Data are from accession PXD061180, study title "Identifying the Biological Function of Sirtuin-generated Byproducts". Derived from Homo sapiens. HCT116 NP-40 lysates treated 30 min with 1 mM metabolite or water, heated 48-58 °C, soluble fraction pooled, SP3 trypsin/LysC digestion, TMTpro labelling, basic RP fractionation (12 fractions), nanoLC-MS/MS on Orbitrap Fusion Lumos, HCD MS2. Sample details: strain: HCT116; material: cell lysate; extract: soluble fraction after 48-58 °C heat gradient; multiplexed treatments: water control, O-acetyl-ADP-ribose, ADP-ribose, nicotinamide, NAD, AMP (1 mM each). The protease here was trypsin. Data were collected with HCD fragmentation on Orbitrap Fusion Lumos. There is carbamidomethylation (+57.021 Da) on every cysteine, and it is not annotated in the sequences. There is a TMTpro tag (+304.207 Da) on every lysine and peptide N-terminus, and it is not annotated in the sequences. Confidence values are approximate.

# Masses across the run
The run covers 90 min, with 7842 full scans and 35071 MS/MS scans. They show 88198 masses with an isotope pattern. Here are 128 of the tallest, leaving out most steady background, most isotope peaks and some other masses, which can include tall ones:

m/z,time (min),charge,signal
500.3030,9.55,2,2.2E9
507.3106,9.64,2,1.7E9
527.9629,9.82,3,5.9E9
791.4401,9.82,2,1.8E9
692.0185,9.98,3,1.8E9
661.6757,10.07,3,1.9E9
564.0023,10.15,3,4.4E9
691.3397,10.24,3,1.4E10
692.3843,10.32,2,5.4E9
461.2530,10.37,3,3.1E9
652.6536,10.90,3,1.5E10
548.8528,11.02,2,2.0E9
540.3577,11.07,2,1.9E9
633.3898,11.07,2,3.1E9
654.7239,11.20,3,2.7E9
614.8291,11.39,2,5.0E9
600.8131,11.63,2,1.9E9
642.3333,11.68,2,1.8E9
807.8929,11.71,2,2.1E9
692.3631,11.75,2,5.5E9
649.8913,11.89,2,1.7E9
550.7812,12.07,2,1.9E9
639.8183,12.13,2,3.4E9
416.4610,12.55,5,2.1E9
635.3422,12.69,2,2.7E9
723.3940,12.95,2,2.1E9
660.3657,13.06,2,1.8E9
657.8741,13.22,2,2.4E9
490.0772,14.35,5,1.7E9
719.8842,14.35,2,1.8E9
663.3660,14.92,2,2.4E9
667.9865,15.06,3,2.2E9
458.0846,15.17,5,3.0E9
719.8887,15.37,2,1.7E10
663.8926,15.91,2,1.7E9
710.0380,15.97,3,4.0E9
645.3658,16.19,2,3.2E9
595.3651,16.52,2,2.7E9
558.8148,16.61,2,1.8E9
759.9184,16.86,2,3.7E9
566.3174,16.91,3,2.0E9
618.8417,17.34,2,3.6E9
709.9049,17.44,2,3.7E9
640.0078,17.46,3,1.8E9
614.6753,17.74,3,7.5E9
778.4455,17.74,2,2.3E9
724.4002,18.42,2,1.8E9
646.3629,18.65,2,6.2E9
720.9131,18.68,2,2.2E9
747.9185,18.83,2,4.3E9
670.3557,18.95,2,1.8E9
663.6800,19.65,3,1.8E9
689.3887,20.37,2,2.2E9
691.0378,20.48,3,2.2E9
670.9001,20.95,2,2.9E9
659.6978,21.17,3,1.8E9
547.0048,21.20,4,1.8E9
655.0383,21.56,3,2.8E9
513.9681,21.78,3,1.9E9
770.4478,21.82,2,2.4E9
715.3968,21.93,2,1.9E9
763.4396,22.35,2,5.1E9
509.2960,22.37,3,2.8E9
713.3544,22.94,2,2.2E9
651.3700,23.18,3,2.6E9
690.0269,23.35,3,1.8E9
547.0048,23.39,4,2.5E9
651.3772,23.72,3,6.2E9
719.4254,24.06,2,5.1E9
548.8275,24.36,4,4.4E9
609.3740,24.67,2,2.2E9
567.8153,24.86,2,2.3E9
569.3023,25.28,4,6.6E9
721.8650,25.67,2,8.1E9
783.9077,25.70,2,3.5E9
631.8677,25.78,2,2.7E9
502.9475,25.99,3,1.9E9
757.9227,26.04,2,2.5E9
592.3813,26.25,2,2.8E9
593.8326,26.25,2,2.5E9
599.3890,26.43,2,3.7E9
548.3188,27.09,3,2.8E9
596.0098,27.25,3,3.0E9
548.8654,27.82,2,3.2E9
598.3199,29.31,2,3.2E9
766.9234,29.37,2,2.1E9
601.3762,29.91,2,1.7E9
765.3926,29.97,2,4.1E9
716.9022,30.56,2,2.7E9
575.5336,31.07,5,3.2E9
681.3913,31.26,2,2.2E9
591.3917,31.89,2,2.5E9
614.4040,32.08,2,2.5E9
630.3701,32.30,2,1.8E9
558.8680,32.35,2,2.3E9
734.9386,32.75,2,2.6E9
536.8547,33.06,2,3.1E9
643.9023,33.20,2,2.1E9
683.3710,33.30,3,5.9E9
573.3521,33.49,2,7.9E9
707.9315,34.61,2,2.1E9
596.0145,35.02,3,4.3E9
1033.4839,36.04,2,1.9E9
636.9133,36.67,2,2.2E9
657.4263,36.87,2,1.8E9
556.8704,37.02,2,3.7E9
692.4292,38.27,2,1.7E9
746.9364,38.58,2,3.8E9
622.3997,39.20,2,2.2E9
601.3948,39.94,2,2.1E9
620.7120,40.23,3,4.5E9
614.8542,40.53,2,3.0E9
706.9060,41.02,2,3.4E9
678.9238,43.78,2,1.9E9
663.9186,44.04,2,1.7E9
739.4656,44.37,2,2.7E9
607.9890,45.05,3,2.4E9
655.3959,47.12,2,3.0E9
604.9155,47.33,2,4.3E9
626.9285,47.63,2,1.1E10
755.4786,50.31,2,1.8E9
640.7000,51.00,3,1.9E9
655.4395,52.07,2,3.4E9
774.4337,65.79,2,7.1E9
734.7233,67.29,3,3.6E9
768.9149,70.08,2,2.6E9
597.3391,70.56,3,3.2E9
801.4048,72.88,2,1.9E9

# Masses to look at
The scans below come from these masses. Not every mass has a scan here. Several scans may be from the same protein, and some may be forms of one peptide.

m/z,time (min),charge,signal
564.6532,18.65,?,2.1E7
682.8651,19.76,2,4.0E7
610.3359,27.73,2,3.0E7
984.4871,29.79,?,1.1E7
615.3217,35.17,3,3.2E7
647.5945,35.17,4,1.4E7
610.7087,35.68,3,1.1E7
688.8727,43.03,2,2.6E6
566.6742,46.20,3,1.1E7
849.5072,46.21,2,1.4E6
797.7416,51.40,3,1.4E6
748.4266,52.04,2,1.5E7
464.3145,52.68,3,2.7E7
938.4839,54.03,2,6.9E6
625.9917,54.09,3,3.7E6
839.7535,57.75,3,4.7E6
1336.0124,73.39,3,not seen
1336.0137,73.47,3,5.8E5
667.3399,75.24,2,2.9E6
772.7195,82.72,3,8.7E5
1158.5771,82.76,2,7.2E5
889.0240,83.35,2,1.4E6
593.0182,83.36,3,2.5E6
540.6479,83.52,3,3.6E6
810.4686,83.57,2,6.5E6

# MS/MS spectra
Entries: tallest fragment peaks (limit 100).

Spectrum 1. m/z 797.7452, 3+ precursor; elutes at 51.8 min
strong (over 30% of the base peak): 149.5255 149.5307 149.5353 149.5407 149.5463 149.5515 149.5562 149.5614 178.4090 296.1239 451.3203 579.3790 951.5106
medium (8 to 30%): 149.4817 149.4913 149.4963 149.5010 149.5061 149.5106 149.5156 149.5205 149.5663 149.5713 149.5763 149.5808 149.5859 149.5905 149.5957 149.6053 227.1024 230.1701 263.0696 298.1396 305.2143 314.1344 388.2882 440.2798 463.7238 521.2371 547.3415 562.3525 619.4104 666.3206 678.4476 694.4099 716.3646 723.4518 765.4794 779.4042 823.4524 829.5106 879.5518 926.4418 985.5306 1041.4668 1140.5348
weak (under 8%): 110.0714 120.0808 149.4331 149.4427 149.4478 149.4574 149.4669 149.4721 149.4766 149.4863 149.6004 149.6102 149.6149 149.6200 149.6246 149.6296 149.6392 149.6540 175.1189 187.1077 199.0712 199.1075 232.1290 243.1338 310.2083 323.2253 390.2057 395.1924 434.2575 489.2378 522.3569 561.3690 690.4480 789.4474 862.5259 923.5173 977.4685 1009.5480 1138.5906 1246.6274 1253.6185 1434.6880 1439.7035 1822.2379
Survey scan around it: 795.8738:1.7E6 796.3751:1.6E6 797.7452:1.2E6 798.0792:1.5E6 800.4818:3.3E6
Best hit: SNCIM[+15.9949]DVLEDESVQK
Match confidence: probable
Alternative assignments: n/a
What each peak is: 451.3203 [y(1)], 579.3790 [y(2)], 678.4476 [y(3)], 765.4794 [y(4)], 1009.5480 [y(6)], 1138.5906 [y(7)], 666.3206 [b(3)], 779.4042 [b(4)], 926.4418 [b(5)], 1041.4668 [b(6)], 1140.5348 [b(7)], 1253.6185 [b(8)], 561.3690 [y(2)-H2O], 562.3525 [y(2)-NH3], 977.4685 [b(6)-CH4SO], 305.2143 [cleaved tag]

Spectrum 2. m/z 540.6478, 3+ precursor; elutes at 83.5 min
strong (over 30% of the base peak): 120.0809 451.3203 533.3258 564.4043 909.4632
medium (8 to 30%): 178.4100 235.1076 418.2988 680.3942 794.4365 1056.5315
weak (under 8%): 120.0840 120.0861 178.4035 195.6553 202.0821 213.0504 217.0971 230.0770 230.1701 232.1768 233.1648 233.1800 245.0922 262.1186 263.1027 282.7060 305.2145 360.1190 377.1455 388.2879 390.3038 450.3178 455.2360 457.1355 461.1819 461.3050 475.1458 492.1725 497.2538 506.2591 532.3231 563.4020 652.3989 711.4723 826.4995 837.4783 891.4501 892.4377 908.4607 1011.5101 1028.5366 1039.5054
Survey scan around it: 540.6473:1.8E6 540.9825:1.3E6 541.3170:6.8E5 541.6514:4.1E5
Best hit: IDFNDFIK
Match confidence: confident
Alternative assignments: n/a
What each peak is: 451.3203 [y(1)], 564.4043 [y(2)], 282.7060 [y(2)++], 711.4723 [y(3)], 826.4995 [y(4)], 418.2988 [b(1)], 533.3258 [b(2)], 680.3942 [b(3)], 794.4365 [b(4)], 909.4632 [b(5)], 1056.5315 [b(6)], 891.4501 [b(5)-H2O], 892.4377 [b(5)-NH3], 1039.5054 [b(6)-NH3], 390.3038 [a(1)], 652.3989 [a(3)], 1028.5366 [a(6)], 202.0821 [int ND-CO], 230.0770 [int ND], 235.1076 [int DF-CO], 262.1186 [int FN], 263.1027 [int DF], 377.1455 [int DFN], 492.1725 [int DFND], 120.0809 [immonium F], 305.2145 [cleaved tag]

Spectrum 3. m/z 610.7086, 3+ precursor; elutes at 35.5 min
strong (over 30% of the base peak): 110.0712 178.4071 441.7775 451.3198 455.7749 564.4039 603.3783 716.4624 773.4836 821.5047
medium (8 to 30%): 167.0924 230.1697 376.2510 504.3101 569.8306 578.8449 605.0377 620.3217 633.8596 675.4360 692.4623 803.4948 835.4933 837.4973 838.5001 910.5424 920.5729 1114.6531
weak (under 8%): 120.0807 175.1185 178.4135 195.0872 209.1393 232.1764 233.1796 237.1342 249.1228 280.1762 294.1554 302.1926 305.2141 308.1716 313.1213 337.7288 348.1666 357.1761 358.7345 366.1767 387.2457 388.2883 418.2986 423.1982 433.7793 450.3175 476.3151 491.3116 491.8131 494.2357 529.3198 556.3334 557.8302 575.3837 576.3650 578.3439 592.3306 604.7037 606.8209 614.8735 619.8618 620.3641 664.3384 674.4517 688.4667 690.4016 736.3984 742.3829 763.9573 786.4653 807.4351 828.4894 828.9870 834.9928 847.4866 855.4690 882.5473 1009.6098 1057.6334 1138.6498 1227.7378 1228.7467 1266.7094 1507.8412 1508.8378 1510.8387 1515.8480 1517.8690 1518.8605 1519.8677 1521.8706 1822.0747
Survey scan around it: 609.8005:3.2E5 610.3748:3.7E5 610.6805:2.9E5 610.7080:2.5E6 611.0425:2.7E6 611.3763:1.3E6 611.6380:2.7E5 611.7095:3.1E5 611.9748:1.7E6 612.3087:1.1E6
Best hit: AQVLGHVEQLK
Match confidence: confident
Alternative assignments: n/a
What each peak is: 451.3198 [y(1)], 564.4039 [y(2)], 692.4623 [y(3)], 821.5047 [y(4)], 920.5729 [y(5)], 1057.6334 [y(6)], 529.3198 [y(6)++], 1114.6531 [y(7)], 557.8302 [y(7)++], 1227.7378 [y(8)], 376.2510 [b(1)], 504.3101 [b(2)], 603.3783 [b(3)], 716.4624 [b(4)], 773.4836 [b(5)], 910.5424 [b(6)], 455.7749 [b(6)++], 1009.6098 [b(7)], 1138.6498 [b(8)], 569.8306 [b(8)++], 1266.7094 [b(9)], 633.8596 [b(9)++], 690.4016 [b(10)++], 674.4517 [y(3)-H2O], 675.4360 [y(3)-NH3], 803.4948 [y(4)-H2O], 476.3151 [a(2)], 575.3837 [a(3)], 688.4667 [a(4)], 882.5473 [a(6)], 604.7037 [precursor-H2O+++], 605.0377 [precursor-NH3+++], 167.0924 [int GH-CO], 195.0872 [int GH], 209.1393 [int HV-CO], 237.1342 [int HV], 294.1554 [int GHV], 308.1716 [int LGH], 348.1666 [int HVE-H2O], 357.1761 [int VEQ], 366.1767 [int HVE], 423.1982 [int GHVE], 494.2357 [int HVEQ], 110.0712 [immonium H], 305.2141 [cleaved tag], 1228.7467 [y(8) isotope]

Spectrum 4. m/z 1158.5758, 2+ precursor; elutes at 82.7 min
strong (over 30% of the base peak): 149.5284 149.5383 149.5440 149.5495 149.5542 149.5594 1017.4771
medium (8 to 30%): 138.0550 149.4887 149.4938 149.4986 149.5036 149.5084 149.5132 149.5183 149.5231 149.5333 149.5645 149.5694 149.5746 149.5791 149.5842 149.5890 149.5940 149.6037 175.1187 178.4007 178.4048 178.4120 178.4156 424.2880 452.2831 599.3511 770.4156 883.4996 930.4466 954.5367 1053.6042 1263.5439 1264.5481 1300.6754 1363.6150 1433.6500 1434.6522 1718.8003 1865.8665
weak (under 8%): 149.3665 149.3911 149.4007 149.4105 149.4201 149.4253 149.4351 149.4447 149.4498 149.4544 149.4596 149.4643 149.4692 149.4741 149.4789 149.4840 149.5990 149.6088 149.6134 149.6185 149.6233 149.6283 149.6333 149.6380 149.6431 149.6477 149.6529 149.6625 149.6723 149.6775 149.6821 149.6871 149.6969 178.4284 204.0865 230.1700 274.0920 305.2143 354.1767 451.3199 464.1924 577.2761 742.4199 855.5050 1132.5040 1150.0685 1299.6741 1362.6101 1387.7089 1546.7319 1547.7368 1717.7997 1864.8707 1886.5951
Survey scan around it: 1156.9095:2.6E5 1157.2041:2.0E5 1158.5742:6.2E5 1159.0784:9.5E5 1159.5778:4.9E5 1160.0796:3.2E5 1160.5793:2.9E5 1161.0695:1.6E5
Best hit: FFGNLAVMDSPQQICER
Match confidence: confident
Alternative assignments: n/a
What each peak is: 175.1187 [y(1)], 464.1924 [y(3)], 577.2761 [y(4)], 930.4466 [y(7)], 1017.4771 [y(8)], 1132.5040 [y(9)], 1263.5439 [y(10)], 1362.6101 [y(11)], 1433.6500 [y(12)], 1546.7319 [y(13)], 1717.7997 [y(15)], 1864.8707 [y(16)], 452.2831 [b(1)], 599.3511 [b(2)], 770.4156 [b(4)], 883.4996 [b(5)], 954.5367 [b(6)], 1053.6042 [b(7)], 1299.6741 [b(9)], 424.2880 [a(1)], 742.4199 [a(4)], 855.5050 [a(5)], 1150.0685 [precursor-NH3++], 305.2143 [cleaved tag], 1264.5481 [y(10) isotope], 1300.6754 [b(9) isotope], 1363.6150 [y(11) isotope], 1434.6522 [y(12) isotope], 1547.7368 [y(13) isotope]

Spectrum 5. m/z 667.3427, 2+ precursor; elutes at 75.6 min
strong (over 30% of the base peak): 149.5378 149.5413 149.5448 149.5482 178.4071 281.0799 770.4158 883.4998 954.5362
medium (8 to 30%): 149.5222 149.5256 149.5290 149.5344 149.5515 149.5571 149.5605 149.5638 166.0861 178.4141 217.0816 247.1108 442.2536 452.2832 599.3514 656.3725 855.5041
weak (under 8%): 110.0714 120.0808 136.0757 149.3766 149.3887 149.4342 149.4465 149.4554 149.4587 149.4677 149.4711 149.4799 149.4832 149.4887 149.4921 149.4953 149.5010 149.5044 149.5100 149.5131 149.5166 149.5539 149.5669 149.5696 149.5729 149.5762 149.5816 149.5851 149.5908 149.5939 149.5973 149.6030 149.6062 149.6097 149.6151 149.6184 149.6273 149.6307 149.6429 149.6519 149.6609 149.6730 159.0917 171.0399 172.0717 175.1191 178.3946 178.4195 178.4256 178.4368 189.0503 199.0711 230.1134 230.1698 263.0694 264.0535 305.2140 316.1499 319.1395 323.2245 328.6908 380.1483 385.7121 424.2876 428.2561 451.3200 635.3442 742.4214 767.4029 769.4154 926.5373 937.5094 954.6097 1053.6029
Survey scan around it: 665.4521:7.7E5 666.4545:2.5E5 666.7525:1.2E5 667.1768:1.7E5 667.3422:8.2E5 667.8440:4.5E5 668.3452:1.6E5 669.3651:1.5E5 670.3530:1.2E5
Compared with scan 4, the neutral mass is about 982.47 Da lighter. Recurring here: that scan's b(1), b(2), b(4), b(5), b(6) and b(7). Shifted by that mass: that scan's y(10) to 281.0799 (y(2) here), y(11) to 380.1483 (y(3) here).
Best hit: FFGNLAVM[+15.9949]D
Match confidence: confident
Alternative assignments: n/a
What each peak is: 281.0799 [y(2)], 380.1483 [y(3)], 452.2832 [b(1)], 599.3514 [b(2)], 656.3725 [b(3)], 770.4158 [b(4)], 883.4998 [b(5)], 954.5362 [b(6)], 1053.6029 [b(7)], 217.0816 [y(2)-CH4SO], 263.0694 [y(2)-H2O], 316.1499 [y(3)-CH4SO], 937.5094 [b(6)-NH3], 424.2876 [a(1)], 742.4214 [a(4)], 855.5041 [a(5)], 926.5373 [a(6)], 635.3442 [precursor-CH4SO++], 319.1395 [int FGN], 120.0808 [immonium F], 305.2140 [cleaved tag]

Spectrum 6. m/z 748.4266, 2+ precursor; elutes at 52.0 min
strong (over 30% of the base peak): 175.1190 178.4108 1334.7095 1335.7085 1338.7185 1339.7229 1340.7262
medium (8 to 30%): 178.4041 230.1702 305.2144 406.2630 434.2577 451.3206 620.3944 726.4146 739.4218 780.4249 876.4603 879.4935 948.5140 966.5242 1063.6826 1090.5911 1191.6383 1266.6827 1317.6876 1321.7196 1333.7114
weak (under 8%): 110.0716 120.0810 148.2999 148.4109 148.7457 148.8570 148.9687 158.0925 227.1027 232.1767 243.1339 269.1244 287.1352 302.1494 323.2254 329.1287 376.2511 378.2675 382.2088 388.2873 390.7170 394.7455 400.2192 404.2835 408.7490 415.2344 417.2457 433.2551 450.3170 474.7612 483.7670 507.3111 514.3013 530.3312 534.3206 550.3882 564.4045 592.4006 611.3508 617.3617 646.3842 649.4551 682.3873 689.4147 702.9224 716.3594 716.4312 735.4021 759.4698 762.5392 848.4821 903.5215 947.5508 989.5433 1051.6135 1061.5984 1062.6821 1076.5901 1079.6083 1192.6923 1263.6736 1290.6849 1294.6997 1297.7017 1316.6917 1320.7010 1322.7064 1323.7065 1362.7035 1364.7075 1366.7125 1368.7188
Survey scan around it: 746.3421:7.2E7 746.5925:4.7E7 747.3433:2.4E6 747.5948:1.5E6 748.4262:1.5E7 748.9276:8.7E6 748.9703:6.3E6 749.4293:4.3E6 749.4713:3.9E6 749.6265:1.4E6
Best hit: TTLCVSILER
Match confidence: confident
Alternative assignments: n/a
What each peak is: 175.1190 [y(1)], 417.2457 [y(3)], 530.3312 [y(4)], 617.3617 [y(5)], 716.4312 [y(6)], 876.4603 [y(7)], 989.5433 [y(8)], 1090.5911 [y(9)], 406.2630 [b(1)], 507.3111 [b(2)], 620.3944 [b(3)], 780.4249 [b(4)], 879.4935 [b(5)], 966.5242 [b(6)], 1079.6083 [b(7)], 1192.6923 [b(8)], 158.0925 [y(1)-NH3], 287.1352 [y(2)-NH3], 400.2192 [y(3)-NH3], 948.5140 [b(6)-H2O], 1061.5984 [b(7)-H2O], 378.2675 [a(1)], 592.4006 [a(3)], 1051.6135 [a(7)], 739.4218 [precursor-H2O++], 305.2144 [cleaved tag]
Probable co-eluting peptide: EPGFIVVK, 2+, precursor 748.97. Ions: 451.3206 [y(1)], 550.3882 [y(2)], 649.4551 [y(3)], 735.4021 [b(4)], 762.5392 [y(4)], 848.4821 [b(5)], 947.5508 [b(6)], 1063.6826 [y(7)]

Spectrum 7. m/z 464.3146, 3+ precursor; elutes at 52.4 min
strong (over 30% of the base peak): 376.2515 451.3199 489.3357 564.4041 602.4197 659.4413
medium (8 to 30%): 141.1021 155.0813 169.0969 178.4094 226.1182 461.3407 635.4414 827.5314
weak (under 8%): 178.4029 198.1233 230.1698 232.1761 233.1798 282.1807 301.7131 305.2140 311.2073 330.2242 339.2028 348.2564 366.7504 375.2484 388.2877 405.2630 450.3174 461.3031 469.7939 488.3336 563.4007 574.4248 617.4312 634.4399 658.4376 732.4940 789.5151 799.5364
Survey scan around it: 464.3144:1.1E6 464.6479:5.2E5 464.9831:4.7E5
Best hit: ALLGPALK
Match confidence: confident
Alternative assignments: n/a
What each peak is: 451.3199 [y(1)], 564.4041 [y(2)], 635.4414 [y(3)], 732.4940 [y(4)], 366.7504 [y(4)++], 789.5151 [y(5)], 376.2515 [b(1)], 489.3357 [b(2)], 602.4197 [b(3)], 659.4413 [b(4)], 827.5314 [b(6)], 617.4312 [y(3)-H2O], 348.2564 [a(1)], 461.3407 [a(2)], 574.4248 [a(3)], 799.5364 [a(6)], 141.1021 [int PA-CO], 155.0813 [int GP], 169.0969 [int PA], 226.1182 [int GPA], 282.1807 [int PAL], 339.2028 [int LGPA], 305.2140 [cleaved tag]

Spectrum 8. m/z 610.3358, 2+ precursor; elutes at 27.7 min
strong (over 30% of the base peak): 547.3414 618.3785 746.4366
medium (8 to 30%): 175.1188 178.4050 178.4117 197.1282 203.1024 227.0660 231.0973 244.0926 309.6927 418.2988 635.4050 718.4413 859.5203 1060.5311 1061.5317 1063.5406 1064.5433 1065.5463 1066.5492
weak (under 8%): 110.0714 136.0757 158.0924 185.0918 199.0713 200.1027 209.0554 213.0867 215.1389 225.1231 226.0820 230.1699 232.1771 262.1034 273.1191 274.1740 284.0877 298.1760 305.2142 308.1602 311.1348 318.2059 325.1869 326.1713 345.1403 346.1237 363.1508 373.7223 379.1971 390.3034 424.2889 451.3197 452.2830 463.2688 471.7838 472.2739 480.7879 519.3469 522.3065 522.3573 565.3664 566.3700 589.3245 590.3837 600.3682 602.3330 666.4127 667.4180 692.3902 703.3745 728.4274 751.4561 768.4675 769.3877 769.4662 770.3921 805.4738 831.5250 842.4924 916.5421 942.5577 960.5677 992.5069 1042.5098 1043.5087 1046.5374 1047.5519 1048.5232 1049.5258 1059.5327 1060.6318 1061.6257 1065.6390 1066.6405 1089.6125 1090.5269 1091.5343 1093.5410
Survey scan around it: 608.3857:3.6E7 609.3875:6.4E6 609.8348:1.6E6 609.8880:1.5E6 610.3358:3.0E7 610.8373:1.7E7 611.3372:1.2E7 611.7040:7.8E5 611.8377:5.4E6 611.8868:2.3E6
Best hit: no confident match

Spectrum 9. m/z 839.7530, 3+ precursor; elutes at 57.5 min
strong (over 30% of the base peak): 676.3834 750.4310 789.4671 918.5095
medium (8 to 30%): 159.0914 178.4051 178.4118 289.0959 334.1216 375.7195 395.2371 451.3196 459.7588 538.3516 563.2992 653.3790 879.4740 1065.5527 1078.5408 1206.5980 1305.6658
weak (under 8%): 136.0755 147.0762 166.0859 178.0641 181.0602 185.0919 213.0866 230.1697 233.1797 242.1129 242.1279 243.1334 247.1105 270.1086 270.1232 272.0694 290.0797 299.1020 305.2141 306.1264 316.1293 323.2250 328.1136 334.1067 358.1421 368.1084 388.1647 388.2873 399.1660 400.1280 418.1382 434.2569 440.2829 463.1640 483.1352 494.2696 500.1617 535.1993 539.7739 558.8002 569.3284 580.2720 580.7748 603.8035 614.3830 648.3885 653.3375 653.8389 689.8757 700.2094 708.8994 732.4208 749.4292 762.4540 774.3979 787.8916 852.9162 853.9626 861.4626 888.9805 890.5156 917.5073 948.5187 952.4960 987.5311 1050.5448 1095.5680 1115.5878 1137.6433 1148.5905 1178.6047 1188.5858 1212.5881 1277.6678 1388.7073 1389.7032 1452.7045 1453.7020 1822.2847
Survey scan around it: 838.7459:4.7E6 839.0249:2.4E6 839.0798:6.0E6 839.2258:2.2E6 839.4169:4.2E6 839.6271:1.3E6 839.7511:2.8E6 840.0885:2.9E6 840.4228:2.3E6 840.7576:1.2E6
Best hit: EEILECQVM[+15.9949]WEPDSK
Match confidence: confident
Alternative assignments: n/a
What each peak is: 451.3196 [y(1)], 538.3516 [y(2)], 653.3790 [y(3)], 750.4310 [y(4)], 375.7195 [y(4)++], 879.4740 [y(5)], 1065.5527 [y(6)], 1212.5881 [y(7)], 434.2569 [b(1)], 563.2992 [b(2)], 676.3834 [b(3)], 789.4671 [b(4)], 918.5095 [b(5)], 1078.5408 [b(6)], 1206.5980 [b(7)], 1305.6658 [b(8)], 1452.7045 [b(9)], 732.4208 [y(4)-H2O], 861.4626 [y(5)-H2O], 1148.5905 [y(7)-CH4SO], 1188.5858 [b(7)-H2O], 1388.7073 [b(9)-CH4SO], 648.3885 [a(3)], 890.5156 [a(5)], 1050.5448 [a(6)], 1178.6047 [a(7)], 1277.6678 [a(8)], 185.0919 [int PD-CO], 213.0866 [int PD], 243.1334 [int EI], 247.1105 [int VM[+15.9949]], 272.0694 [int EC-H2O], 289.0959 [int CQ], 290.0797 [int EC], 306.1264 [int M[+15.9949]W-CO], 316.1293 [int WE], 334.1216 [int M[+15.9949]W], 388.1647 [int CQV], 400.1280 [int ECQ-H2O], 418.1382 [int ECQ], 463.1640 [int M[+15.9949]WE], 535.1993 [int CQVM[+15.9949]], 159.0914 [immonium W], 305.2141 [cleaved tag], 1389.7032 [b(9)-CH4SO isotope], 1453.7020 [b(9) isotope]

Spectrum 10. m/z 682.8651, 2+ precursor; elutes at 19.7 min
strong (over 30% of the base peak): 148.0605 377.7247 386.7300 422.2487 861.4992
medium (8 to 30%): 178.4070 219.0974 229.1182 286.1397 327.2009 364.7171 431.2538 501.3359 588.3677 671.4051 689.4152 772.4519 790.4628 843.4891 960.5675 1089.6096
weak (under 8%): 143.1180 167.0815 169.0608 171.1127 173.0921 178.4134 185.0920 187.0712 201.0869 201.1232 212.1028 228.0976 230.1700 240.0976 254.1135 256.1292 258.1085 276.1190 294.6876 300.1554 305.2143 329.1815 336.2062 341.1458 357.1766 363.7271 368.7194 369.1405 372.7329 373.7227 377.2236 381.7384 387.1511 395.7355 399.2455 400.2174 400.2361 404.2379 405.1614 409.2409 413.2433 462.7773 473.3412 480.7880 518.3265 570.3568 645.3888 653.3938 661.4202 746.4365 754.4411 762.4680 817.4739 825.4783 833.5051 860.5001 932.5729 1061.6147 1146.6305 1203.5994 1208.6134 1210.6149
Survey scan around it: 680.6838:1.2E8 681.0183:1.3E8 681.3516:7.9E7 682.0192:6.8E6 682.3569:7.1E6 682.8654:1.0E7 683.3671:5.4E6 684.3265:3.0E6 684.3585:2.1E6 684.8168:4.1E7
Best hit: PVSTTAVEGAE
Match confidence: confident
Alternative assignments: n/a
What each peak is: 148.0605 [y(1)], 219.0974 [y(2)], 276.1190 [y(3)], 405.1614 [y(4)], 501.3359 [b(2)], 588.3677 [b(3)], 689.4152 [b(4)], 790.4628 [b(5)], 861.4992 [b(6)], 960.5675 [b(7)], 1089.6096 [b(8)], 1146.6305 [b(9)], 201.0869 [y(2)-H2O], 258.1085 [y(3)-H2O], 387.1511 [y(4)-H2O], 570.3568 [b(3)-H2O], 671.4051 [b(4)-H2O], 772.4519 [b(5)-H2O], 843.4891 [b(6)-H2O], 473.3412 [a(2)], 661.4202 [a(4)], 762.4680 [a(5)], 833.5051 [a(6)], 932.5729 [a(7)], 1061.6147 [a(8)], 143.1180 [int AV-CO], 169.0608 [int EG-H2O], 171.1127 [int AV], 173.0921 [int TA], 187.0712 [int EG], 201.1232 [int VE-CO], 229.1182 [int VE], 286.1397 [int VEG], 300.1554 [int AVE], 357.1766 [int AVEG], 305.2143 [cleaved tag]

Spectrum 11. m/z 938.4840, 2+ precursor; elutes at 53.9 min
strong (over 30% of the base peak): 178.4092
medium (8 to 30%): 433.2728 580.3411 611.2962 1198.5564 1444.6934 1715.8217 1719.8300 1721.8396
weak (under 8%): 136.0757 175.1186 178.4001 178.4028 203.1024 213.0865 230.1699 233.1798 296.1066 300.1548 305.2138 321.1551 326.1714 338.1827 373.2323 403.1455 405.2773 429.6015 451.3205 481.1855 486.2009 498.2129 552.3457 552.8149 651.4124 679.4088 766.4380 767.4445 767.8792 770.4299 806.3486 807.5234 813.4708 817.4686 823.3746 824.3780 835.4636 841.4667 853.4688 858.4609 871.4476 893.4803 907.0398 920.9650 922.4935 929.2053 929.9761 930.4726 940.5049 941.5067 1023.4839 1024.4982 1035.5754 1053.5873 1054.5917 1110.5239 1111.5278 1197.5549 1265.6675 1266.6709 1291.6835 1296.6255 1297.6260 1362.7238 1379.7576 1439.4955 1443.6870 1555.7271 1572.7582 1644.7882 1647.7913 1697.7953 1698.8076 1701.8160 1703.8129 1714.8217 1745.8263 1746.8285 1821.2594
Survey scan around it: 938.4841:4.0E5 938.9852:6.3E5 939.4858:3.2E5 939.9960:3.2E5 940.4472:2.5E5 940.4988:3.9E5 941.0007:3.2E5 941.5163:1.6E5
Best hit: QFVSSSLPDICYR
Match confidence: confident
Alternative assignments: n/a
What each peak is: 175.1186 [y(1)], 338.1827 [y(2)], 498.2129 [y(3)], 611.2962 [y(4)], 823.3746 [y(6)], 1023.4839 [y(8)], 1110.5239 [y(9)], 1197.5549 [y(10)], 1296.6255 [y(11)], 1443.6870 [y(12)], 433.2728 [b(1)], 580.3411 [b(2)], 679.4088 [b(3)], 766.4380 [b(4)], 853.4688 [b(5)], 940.5049 [b(6)], 1053.5873 [b(7)], 1265.6675 [b(9)], 321.1551 [y(2)-NH3], 481.1855 [y(3)-NH3], 806.3486 [y(6)-NH3], 835.4636 [b(5)-H2O], 922.4935 [b(6)-H2O], 1035.5754 [b(7)-H2O], 405.2773 [a(1)], 552.3457 [a(2)], 651.4124 [a(3)], 929.9761 [precursor-NH3++], 326.1714 [int LPD], 486.2009 [int PDIC], 136.0757 [immonium Y], 305.2138 [cleaved tag], 930.4726 [precursor-NH3++ isotope], 1054.5917 [b(7) isotope]

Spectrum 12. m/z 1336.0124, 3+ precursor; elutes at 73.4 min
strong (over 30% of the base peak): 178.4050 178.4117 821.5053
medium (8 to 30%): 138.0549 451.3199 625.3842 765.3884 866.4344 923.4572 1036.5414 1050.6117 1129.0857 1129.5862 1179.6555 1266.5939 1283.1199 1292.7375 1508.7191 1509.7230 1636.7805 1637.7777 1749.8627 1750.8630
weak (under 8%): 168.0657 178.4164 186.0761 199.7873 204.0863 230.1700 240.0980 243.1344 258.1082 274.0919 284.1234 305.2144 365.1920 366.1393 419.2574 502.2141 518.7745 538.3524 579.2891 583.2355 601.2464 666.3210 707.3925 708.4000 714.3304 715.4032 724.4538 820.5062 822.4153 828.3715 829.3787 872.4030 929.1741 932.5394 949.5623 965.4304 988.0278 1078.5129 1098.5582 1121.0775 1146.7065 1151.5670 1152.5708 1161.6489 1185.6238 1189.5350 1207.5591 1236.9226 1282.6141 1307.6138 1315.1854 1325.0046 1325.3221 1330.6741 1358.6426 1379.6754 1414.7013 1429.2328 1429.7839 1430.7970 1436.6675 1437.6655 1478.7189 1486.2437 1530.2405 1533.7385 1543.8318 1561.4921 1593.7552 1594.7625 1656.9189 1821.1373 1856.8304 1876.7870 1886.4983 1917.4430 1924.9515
Best hit: NCSVTGIDDLEQIPADTTDINHLETQPVSSK
Match confidence: confident
Alternative assignments: n/a
What each peak is: 451.3199 [y(1)], 538.3524 [y(2)], 625.3842 [y(3)], 724.4538 [y(4)], 821.5053 [y(5)], 949.5623 [y(6)], 1050.6117 [y(7)], 1179.6555 [y(8)], 1292.7375 [y(9)], 1429.7839 [y(10)], 715.4032 [y(10)++], 1543.8318 [y(11)], 1656.9189 [y(12)], 1129.0857 [y(18)++], 1185.6238 [y(19)++], 419.2574 [b(1)], 579.2891 [b(2)], 666.3210 [b(3)], 765.3884 [b(4)], 866.4344 [b(5)], 923.4572 [b(6)], 1036.5414 [b(7)], 1151.5670 [b(8)], 1266.5939 [b(9)], 1379.6754 [b(10)], 1508.7191 [b(11)], 1636.7805 [b(12)], 1749.8627 [b(13)], 1478.7189 [b(24)++], 932.5394 [y(6)-NH3], 1161.6489 [y(8)-H2O], 284.1234 [int PAD], 365.1920 [int INH], 601.2464 [int PADTTD], 305.2144 [cleaved tag], 1152.5708 [b(8) isotope], 1430.7970 [y(10) isotope], 1509.7230 [b(11) isotope], 1637.7777 [b(12) isotope]

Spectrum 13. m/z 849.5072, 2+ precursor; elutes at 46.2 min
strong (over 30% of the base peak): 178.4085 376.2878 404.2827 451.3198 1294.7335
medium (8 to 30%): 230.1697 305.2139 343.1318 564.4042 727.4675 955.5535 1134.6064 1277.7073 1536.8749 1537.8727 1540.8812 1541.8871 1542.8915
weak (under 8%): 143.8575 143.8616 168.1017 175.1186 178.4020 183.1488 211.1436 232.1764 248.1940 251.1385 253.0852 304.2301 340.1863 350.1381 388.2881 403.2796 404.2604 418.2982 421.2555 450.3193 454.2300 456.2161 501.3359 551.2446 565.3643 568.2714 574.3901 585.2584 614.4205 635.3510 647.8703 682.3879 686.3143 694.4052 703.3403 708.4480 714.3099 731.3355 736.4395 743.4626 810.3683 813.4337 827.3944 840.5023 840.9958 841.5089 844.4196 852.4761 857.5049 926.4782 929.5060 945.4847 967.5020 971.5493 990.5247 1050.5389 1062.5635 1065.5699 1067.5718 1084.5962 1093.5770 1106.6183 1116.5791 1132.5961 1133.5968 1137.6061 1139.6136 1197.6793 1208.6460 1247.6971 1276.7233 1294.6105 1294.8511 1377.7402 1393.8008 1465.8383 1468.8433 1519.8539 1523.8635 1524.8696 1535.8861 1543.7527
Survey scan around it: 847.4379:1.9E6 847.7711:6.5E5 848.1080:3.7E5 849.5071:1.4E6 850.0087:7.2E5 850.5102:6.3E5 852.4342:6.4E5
Best hit: VPLENNYLK
Match confidence: confident
Alternative assignments: n/a
What each peak is: 451.3198 [y(1)], 564.4042 [y(2)], 727.4675 [y(3)], 841.5089 [y(4)], 421.2555 [y(4)++], 955.5535 [y(5)], 1084.5962 [y(6)], 1197.6793 [y(7)], 1294.7335 [y(8)], 647.8703 [y(8)++], 404.2827 [b(1)], 501.3359 [b(2)], 614.4205 [b(3)], 743.4626 [b(4)], 857.5049 [b(5)], 971.5493 [b(6)], 1134.6064 [b(7)], 1247.6971 [b(8)], 1067.5718 [y(6)-NH3], 1276.7233 [y(8)-H2O], 1277.7073 [y(8)-NH3], 376.2878 [a(1)], 1106.6183 [a(7)], 840.5023 [precursor-H2O++], 840.9958 [precursor-NH3++], 183.1488 [int PL-CO], 211.1436 [int PL], 340.1863 [int PLE], 454.2300 [int PLEN], 568.2714 [int PLENN], 731.3355 [int PLENNY], 305.2139 [cleaved tag]

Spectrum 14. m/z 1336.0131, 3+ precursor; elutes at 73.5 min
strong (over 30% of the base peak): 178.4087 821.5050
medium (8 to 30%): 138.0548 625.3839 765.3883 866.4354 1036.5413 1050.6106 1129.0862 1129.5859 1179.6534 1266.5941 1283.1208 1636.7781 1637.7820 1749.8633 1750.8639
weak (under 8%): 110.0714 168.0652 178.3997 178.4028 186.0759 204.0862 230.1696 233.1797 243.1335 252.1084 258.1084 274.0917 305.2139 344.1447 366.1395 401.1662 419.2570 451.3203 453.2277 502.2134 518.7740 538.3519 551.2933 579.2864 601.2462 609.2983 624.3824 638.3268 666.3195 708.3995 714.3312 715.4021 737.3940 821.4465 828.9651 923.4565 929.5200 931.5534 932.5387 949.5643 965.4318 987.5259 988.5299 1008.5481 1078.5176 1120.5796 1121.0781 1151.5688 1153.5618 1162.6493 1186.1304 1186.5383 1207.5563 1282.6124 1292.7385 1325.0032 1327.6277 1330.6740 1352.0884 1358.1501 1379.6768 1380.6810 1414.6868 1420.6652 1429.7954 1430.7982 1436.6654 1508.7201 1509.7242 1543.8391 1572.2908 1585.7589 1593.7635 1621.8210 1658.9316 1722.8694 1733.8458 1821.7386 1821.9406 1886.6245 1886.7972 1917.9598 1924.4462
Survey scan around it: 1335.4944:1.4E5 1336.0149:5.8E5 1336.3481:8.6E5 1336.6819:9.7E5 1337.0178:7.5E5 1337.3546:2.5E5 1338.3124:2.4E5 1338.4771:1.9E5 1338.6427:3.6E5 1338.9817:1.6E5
Same precursor as scan 12 and at about the same time. The peaks in common include that scan's y(6), y(7), y(8), y(9), y(10), y(10)++, y(11) and y(18)++.
Best hit: NCSVTGIDDLEQIPADTTDINHLETQPVSSK
Match confidence: confident
Alternative assignments: n/a
What each peak is: 451.3203 [y(1)], 538.3519 [y(2)], 625.3839 [y(3)], 821.5050 [y(5)], 949.5643 [y(6)], 1050.6106 [y(7)], 1179.6534 [y(8)], 1292.7385 [y(9)], 1429.7954 [y(10)], 715.4021 [y(10)++], 1543.8391 [y(11)], 828.9651 [y(12)++], 987.5259 [y(15)++], 1129.0862 [y(18)++], 419.2570 [b(1)], 579.2864 [b(2)], 666.3195 [b(3)], 765.3883 [b(4)], 866.4354 [b(5)], 923.4565 [b(6)], 1036.5413 [b(7)], 1151.5688 [b(8)], 1266.5941 [b(9)], 1379.6768 [b(10)], 1508.7201 [b(11)], 1636.7781 [b(12)], 1749.8633 [b(13)], 1917.9598 [b(15)], 931.5534 [y(6)-H2O], 932.5387 [y(6)-NH3], 1120.5796 [y(18)-NH3++], 551.2933 [a(2)], 638.3268 [a(3)], 737.3940 [a(4)], 1008.5481 [a(7)], 243.1335 [int LE], 252.1084 [int NH], 258.1084 [int EQ], 344.1447 [int IDD], 401.1662 [int GIDD], 601.2462 [int PADTTD], 110.0714 [immonium H], 305.2139 [cleaved tag], 1121.0781 [y(18)-NH3++ isotope], 1129.5859 [y(18)++ isotope], 1380.6810 [b(10) isotope], 1430.7982 [y(10) isotope], 1509.7242 [b(11) isotope], 1637.7820 [b(12) isotope], 1750.8639 [b(13) isotope]

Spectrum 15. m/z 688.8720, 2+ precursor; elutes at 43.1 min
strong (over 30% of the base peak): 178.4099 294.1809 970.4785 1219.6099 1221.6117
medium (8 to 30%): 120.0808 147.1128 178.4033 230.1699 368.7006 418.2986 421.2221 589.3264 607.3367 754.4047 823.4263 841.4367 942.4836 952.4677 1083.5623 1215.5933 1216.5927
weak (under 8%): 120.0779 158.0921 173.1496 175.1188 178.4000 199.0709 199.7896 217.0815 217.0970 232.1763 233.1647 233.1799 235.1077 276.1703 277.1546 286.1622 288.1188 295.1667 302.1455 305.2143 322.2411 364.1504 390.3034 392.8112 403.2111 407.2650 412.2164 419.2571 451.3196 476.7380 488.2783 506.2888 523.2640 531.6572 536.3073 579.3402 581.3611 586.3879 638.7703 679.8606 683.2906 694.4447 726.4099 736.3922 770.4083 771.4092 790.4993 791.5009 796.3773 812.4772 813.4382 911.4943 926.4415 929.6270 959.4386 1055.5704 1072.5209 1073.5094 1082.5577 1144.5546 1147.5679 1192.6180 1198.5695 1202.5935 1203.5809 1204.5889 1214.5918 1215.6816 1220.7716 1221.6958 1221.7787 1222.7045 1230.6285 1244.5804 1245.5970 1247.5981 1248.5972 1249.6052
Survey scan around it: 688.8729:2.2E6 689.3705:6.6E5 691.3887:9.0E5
Best hit: IYLCGFSGR
Match confidence: probable
Alternative assignments: n/a
What each peak is: 175.1188 [y(1)], 523.2640 [y(5)], 683.2906 [y(6)], 796.3773 [y(7)], 959.4386 [y(8)], 418.2986 [b(1)], 581.3611 [b(2)], 694.4447 [b(3)], 911.4943 [b(5)], 158.0921 [y(1)-NH3], 302.1455 [y(3)-NH3], 390.3034 [a(1)], 679.8606 [precursor-H2O++], 120.0808 [immonium F], 305.2143 [cleaved tag]

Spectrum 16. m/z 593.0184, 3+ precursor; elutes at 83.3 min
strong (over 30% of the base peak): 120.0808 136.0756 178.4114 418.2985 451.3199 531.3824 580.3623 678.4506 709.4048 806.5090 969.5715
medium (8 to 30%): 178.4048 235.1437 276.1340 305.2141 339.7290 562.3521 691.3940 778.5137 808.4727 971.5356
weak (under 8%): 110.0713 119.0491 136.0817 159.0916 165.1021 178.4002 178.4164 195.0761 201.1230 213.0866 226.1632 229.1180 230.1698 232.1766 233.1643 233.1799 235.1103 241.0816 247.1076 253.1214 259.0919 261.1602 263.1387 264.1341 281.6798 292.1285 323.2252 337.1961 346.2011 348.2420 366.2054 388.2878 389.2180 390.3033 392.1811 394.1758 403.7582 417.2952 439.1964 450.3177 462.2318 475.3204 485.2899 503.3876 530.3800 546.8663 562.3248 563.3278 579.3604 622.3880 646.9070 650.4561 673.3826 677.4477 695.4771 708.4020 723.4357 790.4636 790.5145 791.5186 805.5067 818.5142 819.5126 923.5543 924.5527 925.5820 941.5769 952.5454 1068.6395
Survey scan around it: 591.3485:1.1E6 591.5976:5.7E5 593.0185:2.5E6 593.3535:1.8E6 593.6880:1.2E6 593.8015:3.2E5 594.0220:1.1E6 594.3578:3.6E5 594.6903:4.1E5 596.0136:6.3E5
Best hit: LIFQYVEEK
Match confidence: confident
Alternative assignments: n/a
What each peak is: 451.3199 [y(1)], 226.1632 [y(1)++], 580.3623 [y(2)], 709.4048 [y(3)], 808.4727 [y(4)], 971.5356 [y(5)], 418.2985 [b(1)], 531.3824 [b(2)], 678.4506 [b(3)], 806.5090 [b(4)], 969.5715 [b(5)], 1068.6395 [b(6)], 562.3521 [y(2)-H2O], 281.6798 [y(2)-H2O++], 691.3940 [y(3)-H2O], 346.2011 [y(3)-H2O++], 790.4636 [y(4)-H2O], 952.5454 [b(5)-NH3], 390.3033 [a(1)], 503.3876 [a(2)], 650.4561 [a(3)], 778.5137 [a(4)], 941.5769 [a(5)], 201.1230 [int VE-CO], 229.1180 [int VE], 233.1643 [int IF-CO], 235.1437 [int YV-CO], 241.0816 [int EE-H2O], 259.0919 [int EE], 261.1602 [int IF], 263.1387 [int YV], 264.1341 [int QY-CO], 276.1340 [int FQ], 292.1285 [int QY], 389.2180 [int IFQ], 392.1811 [int YVE], 439.1964 [int FQY], 120.0808 [immonium F], 136.0756 [immonium Y], 305.2141 [cleaved tag]

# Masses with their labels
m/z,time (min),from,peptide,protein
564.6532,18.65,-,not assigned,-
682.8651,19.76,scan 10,PVSTTAVEGAE,PSMD5
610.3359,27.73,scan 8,not assigned,-
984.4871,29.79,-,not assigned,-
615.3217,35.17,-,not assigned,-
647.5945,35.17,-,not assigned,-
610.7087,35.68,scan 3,AQVLGHVEQLK,PHLDB1
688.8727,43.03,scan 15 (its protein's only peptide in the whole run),IYLCGFSGR,TOPBP1 (rests on one peptide)
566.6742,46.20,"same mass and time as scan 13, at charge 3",VPLENNYLK,KNL1
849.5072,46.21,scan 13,VPLENNYLK,KNL1
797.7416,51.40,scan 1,SNCIM[+15.9949]DVLEDESVQK,KNL1
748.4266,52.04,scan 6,TTLCVSILER,PSMD5
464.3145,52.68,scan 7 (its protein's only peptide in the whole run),ALLGPALK,RFC2 (rests on one peptide)
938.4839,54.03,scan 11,QFVSSSLPDICYR,CNBP
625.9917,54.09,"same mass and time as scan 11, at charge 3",QFVSSSLPDICYR,CNBP
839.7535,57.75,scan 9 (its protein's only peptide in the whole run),EEILECQVM[+15.9949]WEPDSK,AACS (rests on one peptide)
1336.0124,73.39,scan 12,NCSVTGIDDLEQIPADTTDINHLETQPVSSK,KNL1
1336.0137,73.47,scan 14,NCSVTGIDDLEQIPADTTDINHLETQPVSSK,KNL1
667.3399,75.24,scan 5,FFGNLAVM[+15.9949]D,PSMD5
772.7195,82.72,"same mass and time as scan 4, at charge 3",FFGNLAVMDSPQQICER,PSMD5
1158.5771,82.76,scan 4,FFGNLAVMDSPQQICER,PSMD5
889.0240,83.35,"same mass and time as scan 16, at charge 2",LIFQYVEEK,KNL1
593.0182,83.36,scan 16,LIFQYVEEK,KNL1
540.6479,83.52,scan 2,IDFNDFIK,KNL1
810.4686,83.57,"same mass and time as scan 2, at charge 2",IDFNDFIK,KNL1

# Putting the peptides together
- Scans 1, 2, 12, 13, 14 and 16: 5 peptides of Outer kinetochore KNL1 complex subunit KNL1 (KNL1, Q8NG31). These scans cover residues 239-246, 847-861, 1688-1718, 2201-2209 and 2316-2324 of its 2342 residues.
- Scans 4, 5, 6 and 10: 4 peptides of 26S proteasome non-ATPase regulatory subunit 5 (PSMD5, Q16401). These scans cover residues 61-70, 276-292 and 494-504 of its 504 residues.